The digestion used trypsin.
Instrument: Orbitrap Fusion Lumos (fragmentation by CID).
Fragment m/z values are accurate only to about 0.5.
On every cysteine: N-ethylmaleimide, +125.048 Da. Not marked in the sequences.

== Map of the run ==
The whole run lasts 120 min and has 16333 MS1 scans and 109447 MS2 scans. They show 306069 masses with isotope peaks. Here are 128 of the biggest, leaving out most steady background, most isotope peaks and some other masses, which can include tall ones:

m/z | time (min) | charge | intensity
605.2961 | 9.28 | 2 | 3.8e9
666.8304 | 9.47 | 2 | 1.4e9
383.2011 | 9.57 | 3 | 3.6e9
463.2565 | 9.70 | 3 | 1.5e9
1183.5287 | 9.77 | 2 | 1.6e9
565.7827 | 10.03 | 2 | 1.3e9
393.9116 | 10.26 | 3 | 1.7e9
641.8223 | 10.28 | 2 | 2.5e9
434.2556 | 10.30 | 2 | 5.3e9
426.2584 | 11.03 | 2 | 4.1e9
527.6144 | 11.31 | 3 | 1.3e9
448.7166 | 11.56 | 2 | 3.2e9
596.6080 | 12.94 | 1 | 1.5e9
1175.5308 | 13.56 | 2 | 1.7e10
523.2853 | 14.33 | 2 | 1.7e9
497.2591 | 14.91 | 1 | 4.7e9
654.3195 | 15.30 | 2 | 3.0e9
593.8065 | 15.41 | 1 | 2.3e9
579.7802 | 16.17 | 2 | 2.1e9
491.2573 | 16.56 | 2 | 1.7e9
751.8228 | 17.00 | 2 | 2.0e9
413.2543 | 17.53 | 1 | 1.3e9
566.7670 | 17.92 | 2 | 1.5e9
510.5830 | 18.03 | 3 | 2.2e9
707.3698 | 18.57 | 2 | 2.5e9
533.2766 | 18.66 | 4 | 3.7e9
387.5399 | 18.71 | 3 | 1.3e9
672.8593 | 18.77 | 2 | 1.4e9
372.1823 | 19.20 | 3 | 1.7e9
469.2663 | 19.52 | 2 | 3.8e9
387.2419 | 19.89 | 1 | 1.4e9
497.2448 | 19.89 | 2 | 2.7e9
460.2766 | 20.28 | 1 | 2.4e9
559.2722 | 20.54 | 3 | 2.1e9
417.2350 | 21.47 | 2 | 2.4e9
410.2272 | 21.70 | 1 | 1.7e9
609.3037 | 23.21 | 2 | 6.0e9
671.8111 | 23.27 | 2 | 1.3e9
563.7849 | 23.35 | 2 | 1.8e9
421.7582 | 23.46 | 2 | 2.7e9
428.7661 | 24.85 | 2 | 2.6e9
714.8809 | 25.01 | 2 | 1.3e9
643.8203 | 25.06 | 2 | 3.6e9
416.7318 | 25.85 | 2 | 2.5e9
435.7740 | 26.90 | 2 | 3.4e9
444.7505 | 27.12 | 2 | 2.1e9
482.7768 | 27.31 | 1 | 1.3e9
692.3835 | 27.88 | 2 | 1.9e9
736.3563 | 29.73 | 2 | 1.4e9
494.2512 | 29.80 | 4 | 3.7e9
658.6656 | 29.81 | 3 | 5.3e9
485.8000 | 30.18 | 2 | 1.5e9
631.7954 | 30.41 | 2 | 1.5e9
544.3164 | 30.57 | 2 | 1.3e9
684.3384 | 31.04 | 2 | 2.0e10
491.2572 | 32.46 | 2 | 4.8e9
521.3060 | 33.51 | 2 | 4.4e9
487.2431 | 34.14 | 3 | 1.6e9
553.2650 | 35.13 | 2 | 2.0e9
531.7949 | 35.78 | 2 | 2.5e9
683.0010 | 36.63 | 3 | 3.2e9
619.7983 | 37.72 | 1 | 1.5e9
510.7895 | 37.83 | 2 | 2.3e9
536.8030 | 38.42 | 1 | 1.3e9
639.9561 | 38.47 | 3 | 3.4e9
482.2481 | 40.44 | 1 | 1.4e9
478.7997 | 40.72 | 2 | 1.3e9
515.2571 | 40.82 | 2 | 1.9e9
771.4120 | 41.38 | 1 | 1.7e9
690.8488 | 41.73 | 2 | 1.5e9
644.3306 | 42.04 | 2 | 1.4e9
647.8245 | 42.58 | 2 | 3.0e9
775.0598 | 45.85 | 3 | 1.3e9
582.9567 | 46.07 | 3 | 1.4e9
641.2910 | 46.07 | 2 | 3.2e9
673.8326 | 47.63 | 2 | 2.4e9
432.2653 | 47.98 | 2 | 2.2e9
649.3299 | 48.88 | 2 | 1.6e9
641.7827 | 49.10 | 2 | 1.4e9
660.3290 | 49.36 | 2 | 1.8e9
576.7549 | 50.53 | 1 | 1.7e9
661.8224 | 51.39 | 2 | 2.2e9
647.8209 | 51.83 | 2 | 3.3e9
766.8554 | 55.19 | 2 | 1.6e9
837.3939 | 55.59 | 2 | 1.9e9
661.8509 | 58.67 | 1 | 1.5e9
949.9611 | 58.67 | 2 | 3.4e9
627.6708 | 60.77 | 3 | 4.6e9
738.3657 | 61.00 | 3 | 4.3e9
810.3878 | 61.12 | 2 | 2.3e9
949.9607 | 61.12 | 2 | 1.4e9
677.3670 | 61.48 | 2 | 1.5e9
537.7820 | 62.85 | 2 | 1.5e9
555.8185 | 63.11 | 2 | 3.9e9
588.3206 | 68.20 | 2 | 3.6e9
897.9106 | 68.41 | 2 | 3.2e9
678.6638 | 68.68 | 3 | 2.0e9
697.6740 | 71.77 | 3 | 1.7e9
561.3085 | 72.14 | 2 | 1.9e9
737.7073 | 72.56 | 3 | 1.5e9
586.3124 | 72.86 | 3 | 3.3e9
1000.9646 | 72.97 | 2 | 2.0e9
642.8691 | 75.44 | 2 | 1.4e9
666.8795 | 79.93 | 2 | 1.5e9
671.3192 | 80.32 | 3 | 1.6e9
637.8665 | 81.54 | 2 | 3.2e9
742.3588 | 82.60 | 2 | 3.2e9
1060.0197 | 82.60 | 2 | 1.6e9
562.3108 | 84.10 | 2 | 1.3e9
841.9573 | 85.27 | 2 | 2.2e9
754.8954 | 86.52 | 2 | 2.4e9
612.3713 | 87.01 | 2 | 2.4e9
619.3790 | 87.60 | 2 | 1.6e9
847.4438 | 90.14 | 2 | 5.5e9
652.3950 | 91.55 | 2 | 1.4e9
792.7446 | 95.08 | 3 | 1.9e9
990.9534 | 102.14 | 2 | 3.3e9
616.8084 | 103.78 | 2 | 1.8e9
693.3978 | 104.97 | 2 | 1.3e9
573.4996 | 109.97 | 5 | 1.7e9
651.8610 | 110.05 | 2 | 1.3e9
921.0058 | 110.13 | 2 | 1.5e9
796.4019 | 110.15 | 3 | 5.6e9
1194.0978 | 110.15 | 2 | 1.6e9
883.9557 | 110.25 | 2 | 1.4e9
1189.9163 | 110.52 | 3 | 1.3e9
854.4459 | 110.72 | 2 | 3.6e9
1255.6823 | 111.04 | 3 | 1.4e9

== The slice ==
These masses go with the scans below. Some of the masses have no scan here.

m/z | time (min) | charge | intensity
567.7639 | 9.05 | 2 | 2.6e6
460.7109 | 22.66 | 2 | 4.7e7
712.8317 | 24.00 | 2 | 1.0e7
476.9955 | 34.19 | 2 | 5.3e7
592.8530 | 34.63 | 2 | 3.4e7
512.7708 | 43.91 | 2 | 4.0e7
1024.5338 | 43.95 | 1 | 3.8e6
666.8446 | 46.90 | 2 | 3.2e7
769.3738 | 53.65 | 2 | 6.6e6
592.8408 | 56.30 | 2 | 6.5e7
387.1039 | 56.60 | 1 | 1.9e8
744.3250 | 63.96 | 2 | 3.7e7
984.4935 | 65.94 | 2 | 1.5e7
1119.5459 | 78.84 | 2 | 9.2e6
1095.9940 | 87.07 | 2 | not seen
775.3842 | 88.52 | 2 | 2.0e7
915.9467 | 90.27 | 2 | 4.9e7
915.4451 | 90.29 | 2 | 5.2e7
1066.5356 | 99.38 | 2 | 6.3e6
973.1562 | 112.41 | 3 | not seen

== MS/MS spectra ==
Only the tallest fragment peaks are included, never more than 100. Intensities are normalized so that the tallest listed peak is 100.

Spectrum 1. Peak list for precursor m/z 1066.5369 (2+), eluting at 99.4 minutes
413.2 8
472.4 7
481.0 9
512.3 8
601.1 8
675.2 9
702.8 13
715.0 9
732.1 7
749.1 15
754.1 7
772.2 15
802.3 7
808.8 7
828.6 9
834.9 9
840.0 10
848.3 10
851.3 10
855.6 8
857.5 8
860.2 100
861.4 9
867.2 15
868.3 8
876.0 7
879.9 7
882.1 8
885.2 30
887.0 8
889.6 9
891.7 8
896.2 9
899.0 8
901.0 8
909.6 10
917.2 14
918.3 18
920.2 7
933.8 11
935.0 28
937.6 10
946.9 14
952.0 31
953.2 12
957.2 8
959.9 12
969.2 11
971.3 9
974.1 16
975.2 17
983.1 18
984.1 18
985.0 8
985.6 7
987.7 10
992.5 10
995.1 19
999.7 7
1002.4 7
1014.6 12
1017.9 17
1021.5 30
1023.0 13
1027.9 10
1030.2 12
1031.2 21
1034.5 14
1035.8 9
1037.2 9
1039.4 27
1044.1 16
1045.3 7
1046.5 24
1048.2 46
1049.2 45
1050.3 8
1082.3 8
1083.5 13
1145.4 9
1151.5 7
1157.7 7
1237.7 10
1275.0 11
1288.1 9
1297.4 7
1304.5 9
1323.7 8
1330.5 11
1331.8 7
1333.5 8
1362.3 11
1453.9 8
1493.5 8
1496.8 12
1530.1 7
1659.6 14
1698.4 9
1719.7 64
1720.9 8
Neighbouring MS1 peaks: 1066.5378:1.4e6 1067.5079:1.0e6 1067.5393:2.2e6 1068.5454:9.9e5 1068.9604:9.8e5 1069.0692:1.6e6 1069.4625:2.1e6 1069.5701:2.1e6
Match: AELVPEYANVAFNLQDPNK (99%)
Peak labels:
| m/z | ion |
|---|---|
| 601.1 | y5 |
| 975.2 | y8 |
| 1046.5 | y9 |
| 1145.4 | y10 |
| 1330.5 | y12 |
| 1493.5 | y13 |
| 1719.7 | y15 |
| 860.2 | y15(2+) |
| 413.2 | b4 |
| 802.3 | b7 |
| 1304.5 | b12 |
| 1659.6 | b15 |
| 1720.9 | y15+i |

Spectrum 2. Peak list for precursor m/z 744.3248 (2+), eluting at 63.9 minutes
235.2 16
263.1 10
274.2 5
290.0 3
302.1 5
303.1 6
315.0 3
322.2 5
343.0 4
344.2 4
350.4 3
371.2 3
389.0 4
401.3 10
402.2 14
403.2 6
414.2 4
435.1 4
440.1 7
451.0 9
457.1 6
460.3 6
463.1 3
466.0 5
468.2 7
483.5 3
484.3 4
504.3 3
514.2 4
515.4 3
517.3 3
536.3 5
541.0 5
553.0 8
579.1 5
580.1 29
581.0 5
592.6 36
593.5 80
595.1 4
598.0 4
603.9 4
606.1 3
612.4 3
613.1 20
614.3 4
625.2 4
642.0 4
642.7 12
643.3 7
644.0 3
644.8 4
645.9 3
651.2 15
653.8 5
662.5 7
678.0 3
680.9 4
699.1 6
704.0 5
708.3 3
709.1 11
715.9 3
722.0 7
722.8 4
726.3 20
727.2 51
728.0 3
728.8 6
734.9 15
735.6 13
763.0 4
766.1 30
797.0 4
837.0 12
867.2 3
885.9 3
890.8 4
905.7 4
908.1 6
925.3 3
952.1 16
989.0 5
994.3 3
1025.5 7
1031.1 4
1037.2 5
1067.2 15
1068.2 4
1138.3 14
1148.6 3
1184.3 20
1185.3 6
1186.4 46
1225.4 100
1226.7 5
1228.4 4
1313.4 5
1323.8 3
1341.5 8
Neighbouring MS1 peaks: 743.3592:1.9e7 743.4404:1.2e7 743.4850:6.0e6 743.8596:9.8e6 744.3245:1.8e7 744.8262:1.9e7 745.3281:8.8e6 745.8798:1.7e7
Match: YVSADDAWEEFR (99%)
Peak labels:
| m/z | ion |
|---|---|
| 451.0 | y3 |
| 580.1 | y4 |
| 766.1 | y5 |
| 837.0 | y6 |
| 952.1 | y7 |
| 1067.2 | y8 |
| 1138.3 | y9 |
| 1225.4 | y10 |
| 613.1 | y10(2+) |
| 263.1 | b2 |
| 651.2 | b6 |
| 722.0 | b7 |
| 908.1 | b8 |
| 1037.2 | b9 |
| 1313.4 | b11 |
| 704.0 | b7-H2O |
| 235.2 | a2 |
| 734.9 | prec-H2O(2+) |
| 581.0 | y4+i |
| 722.8 | b7+i |
| 1068.2 | y8+i |

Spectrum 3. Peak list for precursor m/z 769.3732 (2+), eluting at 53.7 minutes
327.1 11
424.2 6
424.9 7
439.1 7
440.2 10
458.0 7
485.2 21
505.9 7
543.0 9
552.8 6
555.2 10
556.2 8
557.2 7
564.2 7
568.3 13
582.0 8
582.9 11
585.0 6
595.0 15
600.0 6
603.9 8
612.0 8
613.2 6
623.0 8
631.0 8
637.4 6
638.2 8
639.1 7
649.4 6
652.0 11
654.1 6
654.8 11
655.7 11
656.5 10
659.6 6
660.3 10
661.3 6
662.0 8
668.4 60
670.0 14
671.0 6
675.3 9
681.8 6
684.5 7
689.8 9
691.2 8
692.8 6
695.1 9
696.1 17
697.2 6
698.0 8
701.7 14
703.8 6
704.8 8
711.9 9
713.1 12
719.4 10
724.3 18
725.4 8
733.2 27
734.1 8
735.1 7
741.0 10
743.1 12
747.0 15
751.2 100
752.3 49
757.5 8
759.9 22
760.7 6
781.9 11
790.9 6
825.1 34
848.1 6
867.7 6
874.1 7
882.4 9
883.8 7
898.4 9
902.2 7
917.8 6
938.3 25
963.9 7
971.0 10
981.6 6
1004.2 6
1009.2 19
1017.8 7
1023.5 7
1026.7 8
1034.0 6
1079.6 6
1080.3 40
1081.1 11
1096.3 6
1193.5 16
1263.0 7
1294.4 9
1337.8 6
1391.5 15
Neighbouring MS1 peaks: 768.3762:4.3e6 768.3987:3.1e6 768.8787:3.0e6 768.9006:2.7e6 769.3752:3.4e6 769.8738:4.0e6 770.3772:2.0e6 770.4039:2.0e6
Match: NETIAALEQEYEK (99%)
Peak labels:
| m/z | ion |
|---|---|
| 439.1 | y3 |
| 696.1 | y5 |
| 825.1 | y6 |
| 938.3 | y7 |
| 1009.2 | y8 |
| 1080.3 | y9 |
| 1193.5 | y10 |
| 1294.4 | y11 |
| 458.0 | b4 |
| 713.1 | b7 |
| 1391.5 | b12 |
| 327.1 | b3-H2O |
| 440.2 | b4-H2O |
| 582.0 | b6-H2O |
| 695.1 | b7-H2O |
| 697.2 | y5+i |

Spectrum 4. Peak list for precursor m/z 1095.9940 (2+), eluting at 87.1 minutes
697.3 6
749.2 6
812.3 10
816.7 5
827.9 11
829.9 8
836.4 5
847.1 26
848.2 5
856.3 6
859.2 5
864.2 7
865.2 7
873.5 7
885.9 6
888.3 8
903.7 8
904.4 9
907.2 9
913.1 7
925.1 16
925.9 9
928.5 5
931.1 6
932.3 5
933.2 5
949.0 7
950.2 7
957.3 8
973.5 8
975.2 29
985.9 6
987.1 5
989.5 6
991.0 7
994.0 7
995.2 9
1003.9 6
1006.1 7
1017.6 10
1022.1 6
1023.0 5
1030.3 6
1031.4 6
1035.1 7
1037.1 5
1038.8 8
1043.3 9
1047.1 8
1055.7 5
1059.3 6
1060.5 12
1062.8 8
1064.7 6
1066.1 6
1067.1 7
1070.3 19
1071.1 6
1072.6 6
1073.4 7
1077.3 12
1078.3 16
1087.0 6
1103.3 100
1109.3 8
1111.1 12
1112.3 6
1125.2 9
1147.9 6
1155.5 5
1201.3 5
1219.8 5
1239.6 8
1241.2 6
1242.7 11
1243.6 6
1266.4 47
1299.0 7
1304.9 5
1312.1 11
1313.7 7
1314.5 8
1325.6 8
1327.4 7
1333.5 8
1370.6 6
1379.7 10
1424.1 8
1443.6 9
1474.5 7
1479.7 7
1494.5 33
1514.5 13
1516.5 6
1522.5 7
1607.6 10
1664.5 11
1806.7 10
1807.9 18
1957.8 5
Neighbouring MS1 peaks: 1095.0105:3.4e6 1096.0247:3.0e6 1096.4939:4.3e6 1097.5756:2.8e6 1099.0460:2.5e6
Match: none found

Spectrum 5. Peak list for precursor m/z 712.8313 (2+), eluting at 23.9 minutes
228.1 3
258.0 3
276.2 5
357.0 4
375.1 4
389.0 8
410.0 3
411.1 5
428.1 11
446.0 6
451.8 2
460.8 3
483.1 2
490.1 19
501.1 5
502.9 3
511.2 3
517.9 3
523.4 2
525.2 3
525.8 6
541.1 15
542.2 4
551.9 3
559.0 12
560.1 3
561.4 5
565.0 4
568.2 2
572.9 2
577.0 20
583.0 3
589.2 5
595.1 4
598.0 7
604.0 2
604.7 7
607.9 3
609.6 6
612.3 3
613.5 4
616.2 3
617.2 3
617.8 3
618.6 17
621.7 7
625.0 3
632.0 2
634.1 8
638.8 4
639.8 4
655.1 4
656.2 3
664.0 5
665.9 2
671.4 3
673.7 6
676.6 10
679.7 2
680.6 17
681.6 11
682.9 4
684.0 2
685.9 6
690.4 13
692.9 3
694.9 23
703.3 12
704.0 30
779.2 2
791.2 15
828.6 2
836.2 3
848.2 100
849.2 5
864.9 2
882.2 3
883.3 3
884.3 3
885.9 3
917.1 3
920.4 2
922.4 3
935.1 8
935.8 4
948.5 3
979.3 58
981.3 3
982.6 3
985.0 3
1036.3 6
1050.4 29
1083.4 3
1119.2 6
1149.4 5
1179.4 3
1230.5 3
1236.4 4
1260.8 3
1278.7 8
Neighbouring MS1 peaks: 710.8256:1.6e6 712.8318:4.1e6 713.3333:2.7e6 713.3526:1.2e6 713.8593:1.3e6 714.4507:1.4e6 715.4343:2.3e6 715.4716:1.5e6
Match: STGEAMGSDVTLEK (99%)
Peak labels:
| m/z | ion |
|---|---|
| 389.0 | y3 |
| 490.1 | y4 |
| 589.2 | y5 |
| 791.2 | y7 |
| 848.2 | y8 |
| 979.3 | y9 |
| 1050.4 | y10 |
| 1179.4 | y11 |
| 1236.4 | y12 |
| 618.6 | y12(2+) |
| 375.1 | b4 |
| 446.0 | b5 |
| 577.0 | b6 |
| 634.1 | b7 |
| 836.2 | b9 |
| 1036.3 | b11 |
| 1149.4 | b12 |
| 258.0 | y2-H2O |
| 357.0 | b4-H2O |
| 428.1 | b5-H2O |
| 559.0 | b6-H2O |
| 616.2 | b7-H2O |
| 917.1 | b10-H2O |
| 560.1 | b6-H2O+i |
| 849.2 | y8+i |

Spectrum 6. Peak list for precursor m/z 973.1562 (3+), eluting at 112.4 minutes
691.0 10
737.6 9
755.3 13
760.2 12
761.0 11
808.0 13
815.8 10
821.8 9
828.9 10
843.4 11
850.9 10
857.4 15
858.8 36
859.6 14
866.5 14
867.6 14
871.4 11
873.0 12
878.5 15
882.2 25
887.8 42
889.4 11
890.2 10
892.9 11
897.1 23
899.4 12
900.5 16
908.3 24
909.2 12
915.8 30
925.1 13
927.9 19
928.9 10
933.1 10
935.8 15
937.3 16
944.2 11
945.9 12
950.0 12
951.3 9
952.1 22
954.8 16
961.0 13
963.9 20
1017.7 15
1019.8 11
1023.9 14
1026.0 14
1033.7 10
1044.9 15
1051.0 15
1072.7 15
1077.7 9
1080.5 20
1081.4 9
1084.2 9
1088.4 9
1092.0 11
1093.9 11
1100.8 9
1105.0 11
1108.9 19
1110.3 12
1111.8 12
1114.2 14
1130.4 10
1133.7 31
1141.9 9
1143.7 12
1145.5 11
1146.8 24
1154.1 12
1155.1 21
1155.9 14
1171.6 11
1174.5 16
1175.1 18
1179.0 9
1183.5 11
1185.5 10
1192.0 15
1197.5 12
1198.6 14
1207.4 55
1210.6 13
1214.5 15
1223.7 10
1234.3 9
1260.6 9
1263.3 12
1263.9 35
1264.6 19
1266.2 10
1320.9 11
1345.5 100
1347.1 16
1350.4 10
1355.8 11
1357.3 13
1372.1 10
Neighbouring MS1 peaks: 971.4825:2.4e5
Match: NIYLFSEFSVTQNHLDVTISSPNYK isolated at M+1 (98%)
Peak labels:
| m/z | ion |
|---|---|
| 858.8 | y15(2+) |
| 952.1 | y17(2+) |
| 1133.7 | y20(2+) |
| 1207.4 | y21(2+) |
| 1263.9 | y22(2+) |
| 1345.5 | y23(2+) |
| 1111.8 | b19(2+) |
| 1155.1 | b20(2+) |

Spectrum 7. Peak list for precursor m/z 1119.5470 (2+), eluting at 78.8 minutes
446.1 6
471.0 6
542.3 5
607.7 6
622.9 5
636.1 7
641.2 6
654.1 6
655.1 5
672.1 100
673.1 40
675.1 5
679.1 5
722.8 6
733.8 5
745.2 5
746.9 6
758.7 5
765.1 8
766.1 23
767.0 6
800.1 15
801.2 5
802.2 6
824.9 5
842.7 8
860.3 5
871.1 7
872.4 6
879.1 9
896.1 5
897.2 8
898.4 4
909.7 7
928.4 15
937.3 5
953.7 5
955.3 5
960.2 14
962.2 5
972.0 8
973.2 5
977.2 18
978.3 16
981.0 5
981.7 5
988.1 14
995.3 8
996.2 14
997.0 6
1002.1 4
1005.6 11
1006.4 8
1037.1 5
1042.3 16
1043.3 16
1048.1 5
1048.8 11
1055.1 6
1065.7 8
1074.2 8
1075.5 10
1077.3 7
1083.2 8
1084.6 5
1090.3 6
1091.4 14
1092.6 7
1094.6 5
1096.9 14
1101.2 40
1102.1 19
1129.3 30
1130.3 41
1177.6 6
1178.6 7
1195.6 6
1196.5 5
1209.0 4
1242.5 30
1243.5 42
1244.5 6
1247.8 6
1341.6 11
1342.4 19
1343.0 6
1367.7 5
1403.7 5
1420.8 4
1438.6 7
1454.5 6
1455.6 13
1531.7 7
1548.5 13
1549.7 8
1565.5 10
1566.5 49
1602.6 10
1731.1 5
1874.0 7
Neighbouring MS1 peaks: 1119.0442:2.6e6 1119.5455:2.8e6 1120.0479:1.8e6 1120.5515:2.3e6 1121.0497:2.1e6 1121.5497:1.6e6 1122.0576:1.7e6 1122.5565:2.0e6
Match: unknown

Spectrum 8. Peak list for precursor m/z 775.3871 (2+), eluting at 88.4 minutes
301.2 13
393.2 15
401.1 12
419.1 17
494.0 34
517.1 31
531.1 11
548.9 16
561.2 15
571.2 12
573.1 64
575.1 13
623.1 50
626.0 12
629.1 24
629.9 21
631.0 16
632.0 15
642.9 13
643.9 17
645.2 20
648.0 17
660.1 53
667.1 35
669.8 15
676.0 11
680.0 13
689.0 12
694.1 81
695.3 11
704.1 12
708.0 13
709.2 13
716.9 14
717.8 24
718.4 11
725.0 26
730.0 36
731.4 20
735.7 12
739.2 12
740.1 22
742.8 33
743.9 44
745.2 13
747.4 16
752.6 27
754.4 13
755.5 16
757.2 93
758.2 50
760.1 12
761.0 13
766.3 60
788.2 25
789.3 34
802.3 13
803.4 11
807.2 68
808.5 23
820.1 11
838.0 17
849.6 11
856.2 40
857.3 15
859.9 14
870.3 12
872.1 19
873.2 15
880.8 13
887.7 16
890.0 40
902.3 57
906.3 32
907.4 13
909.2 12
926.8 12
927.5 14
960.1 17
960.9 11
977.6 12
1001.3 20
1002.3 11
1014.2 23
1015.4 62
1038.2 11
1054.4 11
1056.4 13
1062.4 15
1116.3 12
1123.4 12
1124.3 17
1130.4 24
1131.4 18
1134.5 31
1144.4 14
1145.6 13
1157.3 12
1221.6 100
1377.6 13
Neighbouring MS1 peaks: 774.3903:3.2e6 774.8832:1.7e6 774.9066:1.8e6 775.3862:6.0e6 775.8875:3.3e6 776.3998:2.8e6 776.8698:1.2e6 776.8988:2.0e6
Match: TAGVSCVIAETFAR (99%)
Peak labels:
| m/z | ion |
|---|---|
| 494.0 | y4 |
| 623.1 | y5 |
| 694.1 | y6 |
| 807.2 | y7 |
| 906.3 | y8 |
| 1134.5 | y9 |
| 1221.6 | y10 |
| 1377.6 | y12 |
| 643.9 | b6 |
| 856.2 | b8 |
| 1056.4 | b10 |
| 1157.3 | b11 |
| 1116.3 | y9-H2O |
| 626.0 | b6-H2O |
| 909.2 | b9-H2O |
| 1038.2 | b10-H2O |
| 766.3 | prec-H2O(2+) |
| 695.3 | y6+i |
| 857.3 | b8+i |
| 907.4 | y8+i |

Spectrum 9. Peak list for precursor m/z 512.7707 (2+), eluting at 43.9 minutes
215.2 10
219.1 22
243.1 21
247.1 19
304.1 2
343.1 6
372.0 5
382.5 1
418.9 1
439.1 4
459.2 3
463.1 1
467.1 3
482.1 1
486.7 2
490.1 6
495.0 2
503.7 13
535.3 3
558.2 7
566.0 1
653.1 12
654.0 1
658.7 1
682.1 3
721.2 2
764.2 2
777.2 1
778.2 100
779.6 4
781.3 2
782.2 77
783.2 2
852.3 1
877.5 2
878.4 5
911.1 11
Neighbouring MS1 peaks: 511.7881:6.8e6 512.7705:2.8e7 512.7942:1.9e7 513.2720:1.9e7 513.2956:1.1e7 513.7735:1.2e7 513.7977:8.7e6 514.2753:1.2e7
Match: IEEYFPVK (99%)
Peak labels:
| m/z | ion |
|---|---|
| 343.1 | y3 |
| 490.1 | y4 |
| 653.1 | y5 |
| 782.2 | y6 |
| 911.1 | y7 |
| 243.1 | b2 |
| 372.0 | b3 |
| 535.3 | b4 |
| 682.1 | b5 |
| 878.4 | b7 |
| 764.2 | y6-H2O |
| 215.2 | a2 |
| 503.7 | prec-H2O(2+) |
| 654.0 | y5+i |
| 783.2 | y6+i |

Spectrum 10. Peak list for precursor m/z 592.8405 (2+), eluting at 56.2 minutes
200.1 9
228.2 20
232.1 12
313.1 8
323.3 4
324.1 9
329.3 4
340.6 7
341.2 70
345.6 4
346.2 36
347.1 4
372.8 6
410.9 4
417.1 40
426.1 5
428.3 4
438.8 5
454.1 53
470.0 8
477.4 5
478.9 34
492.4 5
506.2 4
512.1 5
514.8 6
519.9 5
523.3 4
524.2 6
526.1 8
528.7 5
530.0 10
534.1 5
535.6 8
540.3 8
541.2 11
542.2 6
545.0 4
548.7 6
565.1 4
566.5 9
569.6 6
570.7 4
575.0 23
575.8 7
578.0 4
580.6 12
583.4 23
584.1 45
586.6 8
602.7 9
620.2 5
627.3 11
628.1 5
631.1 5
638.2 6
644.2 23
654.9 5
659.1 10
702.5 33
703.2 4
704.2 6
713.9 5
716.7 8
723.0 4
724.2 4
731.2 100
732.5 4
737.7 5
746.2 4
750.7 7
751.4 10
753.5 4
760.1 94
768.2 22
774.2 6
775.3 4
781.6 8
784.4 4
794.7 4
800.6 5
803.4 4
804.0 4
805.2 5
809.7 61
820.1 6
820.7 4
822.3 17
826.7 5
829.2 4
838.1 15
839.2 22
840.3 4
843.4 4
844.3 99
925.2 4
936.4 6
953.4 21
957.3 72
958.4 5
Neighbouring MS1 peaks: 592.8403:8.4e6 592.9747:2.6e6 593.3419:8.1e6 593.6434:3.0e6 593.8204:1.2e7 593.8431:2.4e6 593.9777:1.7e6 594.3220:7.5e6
Match: RAISIPDSLGR (95%)
Peak labels:
| m/z | ion |
|---|---|
| 232.1 | y2 |
| 644.2 | y6 |
| 844.3 | y8 |
| 957.3 | y9 |
| 228.2 | b2 |
| 341.2 | b3 |
| 541.2 | b5 |
| 638.2 | b6 |
| 753.5 | b7 |
| 953.4 | b9 |
| 627.3 | y6-NH3 |
| 324.1 | b3-NH3 |
| 523.3 | b5-H2O |
| 524.2 | b5-NH3 |
| 620.2 | b6-H2O |
| 822.3 | b8-H2O |
| 936.4 | b9-NH3 |
| 200.1 | a2 |
| 313.1 | a3 |
| 584.1 | prec-H2O(2+) |
| 958.4 | y9+i |

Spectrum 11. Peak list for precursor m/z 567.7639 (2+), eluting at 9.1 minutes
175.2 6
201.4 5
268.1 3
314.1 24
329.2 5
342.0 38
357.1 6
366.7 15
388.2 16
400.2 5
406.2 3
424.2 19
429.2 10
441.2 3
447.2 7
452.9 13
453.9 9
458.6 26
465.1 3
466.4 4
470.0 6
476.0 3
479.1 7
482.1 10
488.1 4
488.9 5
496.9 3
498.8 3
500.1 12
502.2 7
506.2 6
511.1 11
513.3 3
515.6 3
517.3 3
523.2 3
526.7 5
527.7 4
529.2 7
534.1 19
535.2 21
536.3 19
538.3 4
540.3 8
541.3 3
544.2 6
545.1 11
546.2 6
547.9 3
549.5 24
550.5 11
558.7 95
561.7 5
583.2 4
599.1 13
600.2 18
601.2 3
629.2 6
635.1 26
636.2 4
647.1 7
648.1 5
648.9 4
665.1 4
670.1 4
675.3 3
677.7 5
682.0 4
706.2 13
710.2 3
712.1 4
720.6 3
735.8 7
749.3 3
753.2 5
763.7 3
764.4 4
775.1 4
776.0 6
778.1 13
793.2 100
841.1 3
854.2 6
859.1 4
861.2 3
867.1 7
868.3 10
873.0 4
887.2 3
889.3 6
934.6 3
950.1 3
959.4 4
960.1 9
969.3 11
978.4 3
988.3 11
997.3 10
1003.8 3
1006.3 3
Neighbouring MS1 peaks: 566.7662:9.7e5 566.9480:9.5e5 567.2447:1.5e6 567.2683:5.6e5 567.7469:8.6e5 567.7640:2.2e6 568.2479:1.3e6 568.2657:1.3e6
Match: LCSATSSNAR (99%)
Peak labels:
| m/z | ion |
|---|---|
| 447.2 | y4 |
| 534.1 | y5 |
| 635.1 | y6 |
| 706.2 | y7 |
| 793.2 | y8 |
| 511.1 | y9(2+) |
| 342.0 | b2 |
| 500.1 | b4 |
| 601.2 | b5 |
| 889.3 | b8 |
| 482.1 | b4-H2O |
| 670.1 | b6-H2O |
| 314.1 | a2 |
| 429.2 | b3 or y4-H2O |
| 558.7 | prec-H2O(2+) |
| 636.2 | y6+i |

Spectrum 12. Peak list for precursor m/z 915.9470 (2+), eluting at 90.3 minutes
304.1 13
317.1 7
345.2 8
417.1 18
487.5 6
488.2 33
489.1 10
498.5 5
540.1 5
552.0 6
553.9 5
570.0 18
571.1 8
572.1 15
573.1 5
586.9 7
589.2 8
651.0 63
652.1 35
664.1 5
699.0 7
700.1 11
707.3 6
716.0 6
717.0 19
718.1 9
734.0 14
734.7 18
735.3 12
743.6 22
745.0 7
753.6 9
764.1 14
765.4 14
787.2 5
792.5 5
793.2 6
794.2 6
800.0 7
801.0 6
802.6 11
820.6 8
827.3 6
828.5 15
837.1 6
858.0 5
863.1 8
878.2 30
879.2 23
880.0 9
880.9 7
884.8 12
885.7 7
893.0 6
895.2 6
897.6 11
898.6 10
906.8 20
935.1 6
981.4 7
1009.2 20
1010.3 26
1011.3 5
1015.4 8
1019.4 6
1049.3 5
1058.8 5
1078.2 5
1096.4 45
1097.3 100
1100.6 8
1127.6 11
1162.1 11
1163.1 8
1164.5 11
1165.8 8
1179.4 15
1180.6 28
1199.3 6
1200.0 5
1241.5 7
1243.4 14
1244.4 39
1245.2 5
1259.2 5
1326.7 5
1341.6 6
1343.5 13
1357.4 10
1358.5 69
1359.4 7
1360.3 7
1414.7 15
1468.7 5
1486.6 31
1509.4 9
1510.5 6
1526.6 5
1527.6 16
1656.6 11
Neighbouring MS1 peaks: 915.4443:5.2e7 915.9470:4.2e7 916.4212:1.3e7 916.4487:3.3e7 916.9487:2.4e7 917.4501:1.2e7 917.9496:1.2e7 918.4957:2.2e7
Match: SSGIQN(deam)FSMNIYAIER (45%) / SSGIQNFSMNIYAIER isolated at M+1 (30%) / SSGIQNFSMN(deam)IYAIER (15%)
Peak labels (best match):
| m/z | ion |
|---|---|
| 304.1 | y2 |
| 417.1 | y3 |
| 488.2 | y4 |
| 651.0 | y5 |
| 764.1 | y6 |
| 878.2 | y7 |
| 1009.2 | y8 |
| 1096.4 | y9 |
| 1243.4 | y10 |
| 1358.5 | y11 |
| 1486.6 | y12 |
| 345.2 | b4 |
| 735.3 | b7 |
| 1180.6 | b11 |
| 1343.5 | b12 |
| 1414.7 | b13 |
| 1527.6 | b14 |
| 1341.6 | y11-NH3 |
| 1468.7 | y12-H2O |
| 570.0 | b6-H2O |
| 717.0 | b7-H2O |
| 1049.3 | b10-H2O |
| 317.1 | a4 |
| 707.3 | a7 |
| 1656.6 | y14 or b15 |
| 906.8 | prec-H2O(2+) |
| 489.1 | y4+i |
| 652.1 | y5+i |
| 1359.4 | y11+i |

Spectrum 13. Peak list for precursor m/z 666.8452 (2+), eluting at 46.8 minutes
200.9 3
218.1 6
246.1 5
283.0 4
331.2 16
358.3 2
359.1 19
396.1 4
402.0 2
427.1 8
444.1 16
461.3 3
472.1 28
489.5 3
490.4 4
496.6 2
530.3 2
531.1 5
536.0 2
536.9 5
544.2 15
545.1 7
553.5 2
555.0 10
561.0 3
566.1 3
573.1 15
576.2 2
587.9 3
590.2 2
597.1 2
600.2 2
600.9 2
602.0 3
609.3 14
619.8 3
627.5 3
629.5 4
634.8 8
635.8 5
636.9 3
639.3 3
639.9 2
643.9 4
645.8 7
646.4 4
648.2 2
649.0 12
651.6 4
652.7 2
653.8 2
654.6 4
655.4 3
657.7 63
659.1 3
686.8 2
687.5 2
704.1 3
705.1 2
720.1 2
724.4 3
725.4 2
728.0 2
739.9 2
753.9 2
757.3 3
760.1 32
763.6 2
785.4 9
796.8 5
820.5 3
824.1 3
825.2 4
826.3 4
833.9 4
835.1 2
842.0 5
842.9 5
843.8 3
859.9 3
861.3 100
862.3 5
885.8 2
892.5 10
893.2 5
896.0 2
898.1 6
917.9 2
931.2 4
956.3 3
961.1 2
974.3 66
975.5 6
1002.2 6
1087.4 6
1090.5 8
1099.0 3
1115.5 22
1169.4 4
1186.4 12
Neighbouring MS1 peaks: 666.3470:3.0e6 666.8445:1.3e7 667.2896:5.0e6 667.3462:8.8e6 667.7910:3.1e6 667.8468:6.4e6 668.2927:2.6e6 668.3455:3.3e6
Match: GGMILTNDEALAK (99%)
Peak labels:
| m/z | ion |
|---|---|
| 331.2 | y3 |
| 402.0 | y4 |
| 531.1 | y5 |
| 760.1 | y7 |
| 861.3 | y8 |
| 974.3 | y9 |
| 544.2 | y10(2+) |
| 246.1 | b3 |
| 359.1 | b4 |
| 472.1 | b5 |
| 573.1 | b6 |
| 931.2 | b9 |
| 1002.2 | b10 |
| 1115.5 | b11 |
| 1186.4 | b12 |
| 956.3 | y9-H2O |
| 555.0 | b6-H2O |
| 785.4 | b8-NH3 |
| 1169.4 | b12-NH3 |
| 444.1 | a5 |
| 657.7 | prec-H2O(2+) |
| 862.3 | y8+i |

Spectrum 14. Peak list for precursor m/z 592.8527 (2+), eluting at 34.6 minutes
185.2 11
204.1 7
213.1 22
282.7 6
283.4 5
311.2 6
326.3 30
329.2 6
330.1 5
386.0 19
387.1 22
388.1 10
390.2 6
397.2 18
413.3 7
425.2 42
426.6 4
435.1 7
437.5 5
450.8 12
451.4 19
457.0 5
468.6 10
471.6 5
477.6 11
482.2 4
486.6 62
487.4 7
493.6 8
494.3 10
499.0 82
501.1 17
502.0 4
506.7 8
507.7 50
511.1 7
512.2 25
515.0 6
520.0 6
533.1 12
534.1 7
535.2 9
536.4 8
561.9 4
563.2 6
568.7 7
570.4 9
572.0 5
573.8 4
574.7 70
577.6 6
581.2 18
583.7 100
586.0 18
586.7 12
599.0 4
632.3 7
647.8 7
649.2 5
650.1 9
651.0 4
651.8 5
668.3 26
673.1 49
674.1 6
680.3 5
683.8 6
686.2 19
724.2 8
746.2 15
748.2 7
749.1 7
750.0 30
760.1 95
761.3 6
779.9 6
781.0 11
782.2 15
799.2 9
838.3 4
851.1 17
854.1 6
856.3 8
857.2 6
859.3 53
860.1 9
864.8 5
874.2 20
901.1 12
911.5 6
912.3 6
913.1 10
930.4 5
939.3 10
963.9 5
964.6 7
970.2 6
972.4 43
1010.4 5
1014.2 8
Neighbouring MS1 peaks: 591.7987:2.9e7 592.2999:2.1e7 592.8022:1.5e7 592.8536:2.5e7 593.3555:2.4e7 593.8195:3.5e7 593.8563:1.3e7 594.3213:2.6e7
Match: IVIVSSSPQVR (99%)
Peak labels:
| m/z | ion |
|---|---|
| 499.0 | y4 |
| 586.0 | y5 |
| 673.1 | y6 |
| 760.1 | y7 |
| 859.3 | y8 |
| 972.4 | y9 |
| 486.6 | y9(2+) |
| 213.1 | b2 |
| 326.3 | b3 |
| 425.2 | b4 |
| 512.2 | b5 |
| 686.2 | b7 |
| 911.5 | b9 |
| 1010.4 | b10 |
| 494.3 | b5-H2O |
| 581.2 | b6-H2O |
| 668.3 | b7-H2O |
| 397.2 | a4 |
| 583.7 | prec-H2O(2+) |
| 674.1 | y6+i |
| 761.3 | y7+i |
| 860.1 | y8+i |

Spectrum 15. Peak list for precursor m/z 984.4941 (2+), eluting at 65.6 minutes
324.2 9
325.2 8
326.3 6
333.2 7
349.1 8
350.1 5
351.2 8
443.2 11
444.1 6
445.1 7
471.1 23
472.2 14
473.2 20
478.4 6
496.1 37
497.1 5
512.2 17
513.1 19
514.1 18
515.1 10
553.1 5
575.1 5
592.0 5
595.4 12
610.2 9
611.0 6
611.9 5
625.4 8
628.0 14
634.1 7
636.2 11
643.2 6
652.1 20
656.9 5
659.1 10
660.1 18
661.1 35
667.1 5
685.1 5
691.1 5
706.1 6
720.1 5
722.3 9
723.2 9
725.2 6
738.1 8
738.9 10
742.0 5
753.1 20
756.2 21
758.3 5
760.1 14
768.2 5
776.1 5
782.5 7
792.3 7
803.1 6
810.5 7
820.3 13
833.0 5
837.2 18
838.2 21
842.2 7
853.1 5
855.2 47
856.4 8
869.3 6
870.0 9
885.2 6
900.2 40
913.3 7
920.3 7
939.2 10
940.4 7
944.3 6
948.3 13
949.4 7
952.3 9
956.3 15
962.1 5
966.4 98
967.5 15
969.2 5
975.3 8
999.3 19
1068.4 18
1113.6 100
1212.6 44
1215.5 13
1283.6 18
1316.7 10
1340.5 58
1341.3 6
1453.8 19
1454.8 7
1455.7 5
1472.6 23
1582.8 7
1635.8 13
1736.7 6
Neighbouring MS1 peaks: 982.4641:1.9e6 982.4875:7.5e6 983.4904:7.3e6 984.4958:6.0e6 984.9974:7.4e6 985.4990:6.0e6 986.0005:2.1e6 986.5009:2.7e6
Match: GQVTELGAVNVM(ox)TGVYTGR (99%)
Peak labels:
| m/z | ion |
|---|---|
| 496.1 | y4 |
| 652.1 | y6 |
| 753.1 | y7 |
| 900.2 | y8 |
| 999.3 | y9 |
| 1113.6 | y10 |
| 1212.6 | y11 |
| 1283.6 | y12 |
| 1340.5 | y13 |
| 1582.8 | y15 |
| 842.2 | y16(2+) |
| 956.3 | y18(2+) |
| 515.1 | b5 |
| 628.0 | b6 |
| 685.1 | b7 |
| 756.2 | b8 |
| 855.2 | b9 |
| 969.2 | b10 |
| 1068.4 | b11 |
| 1215.5 | b12 |
| 1472.6 | b15 |
| 1635.8 | b16 |
| 1736.7 | b17 |
| 634.1 | y6-H2O |
| 610.2 | b6-H2O |
| 667.1 | b7-H2O |
| 952.3 | b10-NH3 |
| 975.3 | prec-H2O(2+) |
| 856.4 | b9+i |

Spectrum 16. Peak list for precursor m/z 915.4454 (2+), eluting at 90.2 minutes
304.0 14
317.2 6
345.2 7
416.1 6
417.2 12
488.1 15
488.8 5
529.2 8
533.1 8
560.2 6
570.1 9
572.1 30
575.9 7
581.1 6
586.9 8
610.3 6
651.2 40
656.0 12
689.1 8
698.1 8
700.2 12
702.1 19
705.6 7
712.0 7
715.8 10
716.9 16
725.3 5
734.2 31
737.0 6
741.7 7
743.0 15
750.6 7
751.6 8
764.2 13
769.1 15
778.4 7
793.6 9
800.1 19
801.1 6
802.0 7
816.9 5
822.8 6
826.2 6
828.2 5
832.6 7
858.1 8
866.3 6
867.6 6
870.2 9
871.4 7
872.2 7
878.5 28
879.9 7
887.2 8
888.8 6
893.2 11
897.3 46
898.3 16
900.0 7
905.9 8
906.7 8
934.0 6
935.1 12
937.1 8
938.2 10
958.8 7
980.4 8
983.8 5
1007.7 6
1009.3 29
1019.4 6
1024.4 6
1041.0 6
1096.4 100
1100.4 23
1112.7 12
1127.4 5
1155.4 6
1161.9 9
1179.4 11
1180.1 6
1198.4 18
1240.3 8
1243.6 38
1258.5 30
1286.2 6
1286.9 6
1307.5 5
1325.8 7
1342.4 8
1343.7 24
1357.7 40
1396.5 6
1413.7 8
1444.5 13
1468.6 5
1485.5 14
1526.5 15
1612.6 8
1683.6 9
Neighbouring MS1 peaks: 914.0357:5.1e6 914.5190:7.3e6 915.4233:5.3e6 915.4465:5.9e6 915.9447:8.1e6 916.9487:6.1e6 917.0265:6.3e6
Match: SSGIQNFSMNIYAIER (99%)
Peak labels:
| m/z | ion |
|---|---|
| 304.0 | y2 |
| 417.2 | y3 |
| 488.1 | y4 |
| 651.2 | y5 |
| 764.2 | y6 |
| 878.5 | y7 |
| 1009.3 | y8 |
| 1096.4 | y9 |
| 1243.6 | y10 |
| 1357.7 | y11 |
| 1485.5 | y12 |
| 800.1 | y13(2+) |
| 345.2 | b4 |
| 586.9 | b6 |
| 734.2 | b7 |
| 1179.4 | b11 |
| 1342.4 | b12 |
| 1526.5 | b14 |
| 1468.6 | y12-NH3 |
| 570.1 | b6-NH3 |
| 935.1 | b9-NH3 |
| 1396.5 | b13-NH3 |
| 317.2 | a4 |

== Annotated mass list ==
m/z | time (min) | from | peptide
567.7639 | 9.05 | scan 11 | LCSATSSNAR
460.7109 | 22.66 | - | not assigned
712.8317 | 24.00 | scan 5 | STGEAMGSDVTLEK
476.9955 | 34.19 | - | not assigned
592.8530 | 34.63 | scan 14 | IVIVSSSPQVR
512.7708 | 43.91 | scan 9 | IEEYFPVK
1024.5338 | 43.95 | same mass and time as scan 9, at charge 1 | IEEYFPVK
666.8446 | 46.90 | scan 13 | GGMILTNDEALAK
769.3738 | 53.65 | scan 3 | NETIAALEQEYEK
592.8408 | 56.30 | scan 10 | RAISIPDSLGR
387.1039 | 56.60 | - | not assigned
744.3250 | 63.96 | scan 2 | YVSADDAWEEFR
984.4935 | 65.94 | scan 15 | GQVTELGAVNVM(ox)TGVYTGR
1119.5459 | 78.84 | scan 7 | not assigned
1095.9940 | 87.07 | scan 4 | not assigned
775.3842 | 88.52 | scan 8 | TAGVSCVIAETFAR
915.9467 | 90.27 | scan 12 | SSGIQN(deam)FSMNIYAIER (uncertain)
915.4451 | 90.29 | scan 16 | SSGIQNFSMNIYAIER
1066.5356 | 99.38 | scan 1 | AELVPEYANVAFNLQDPNK
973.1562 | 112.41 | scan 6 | NIYLFSEFSVTQNHLDVTISSPNYK isolated at M+1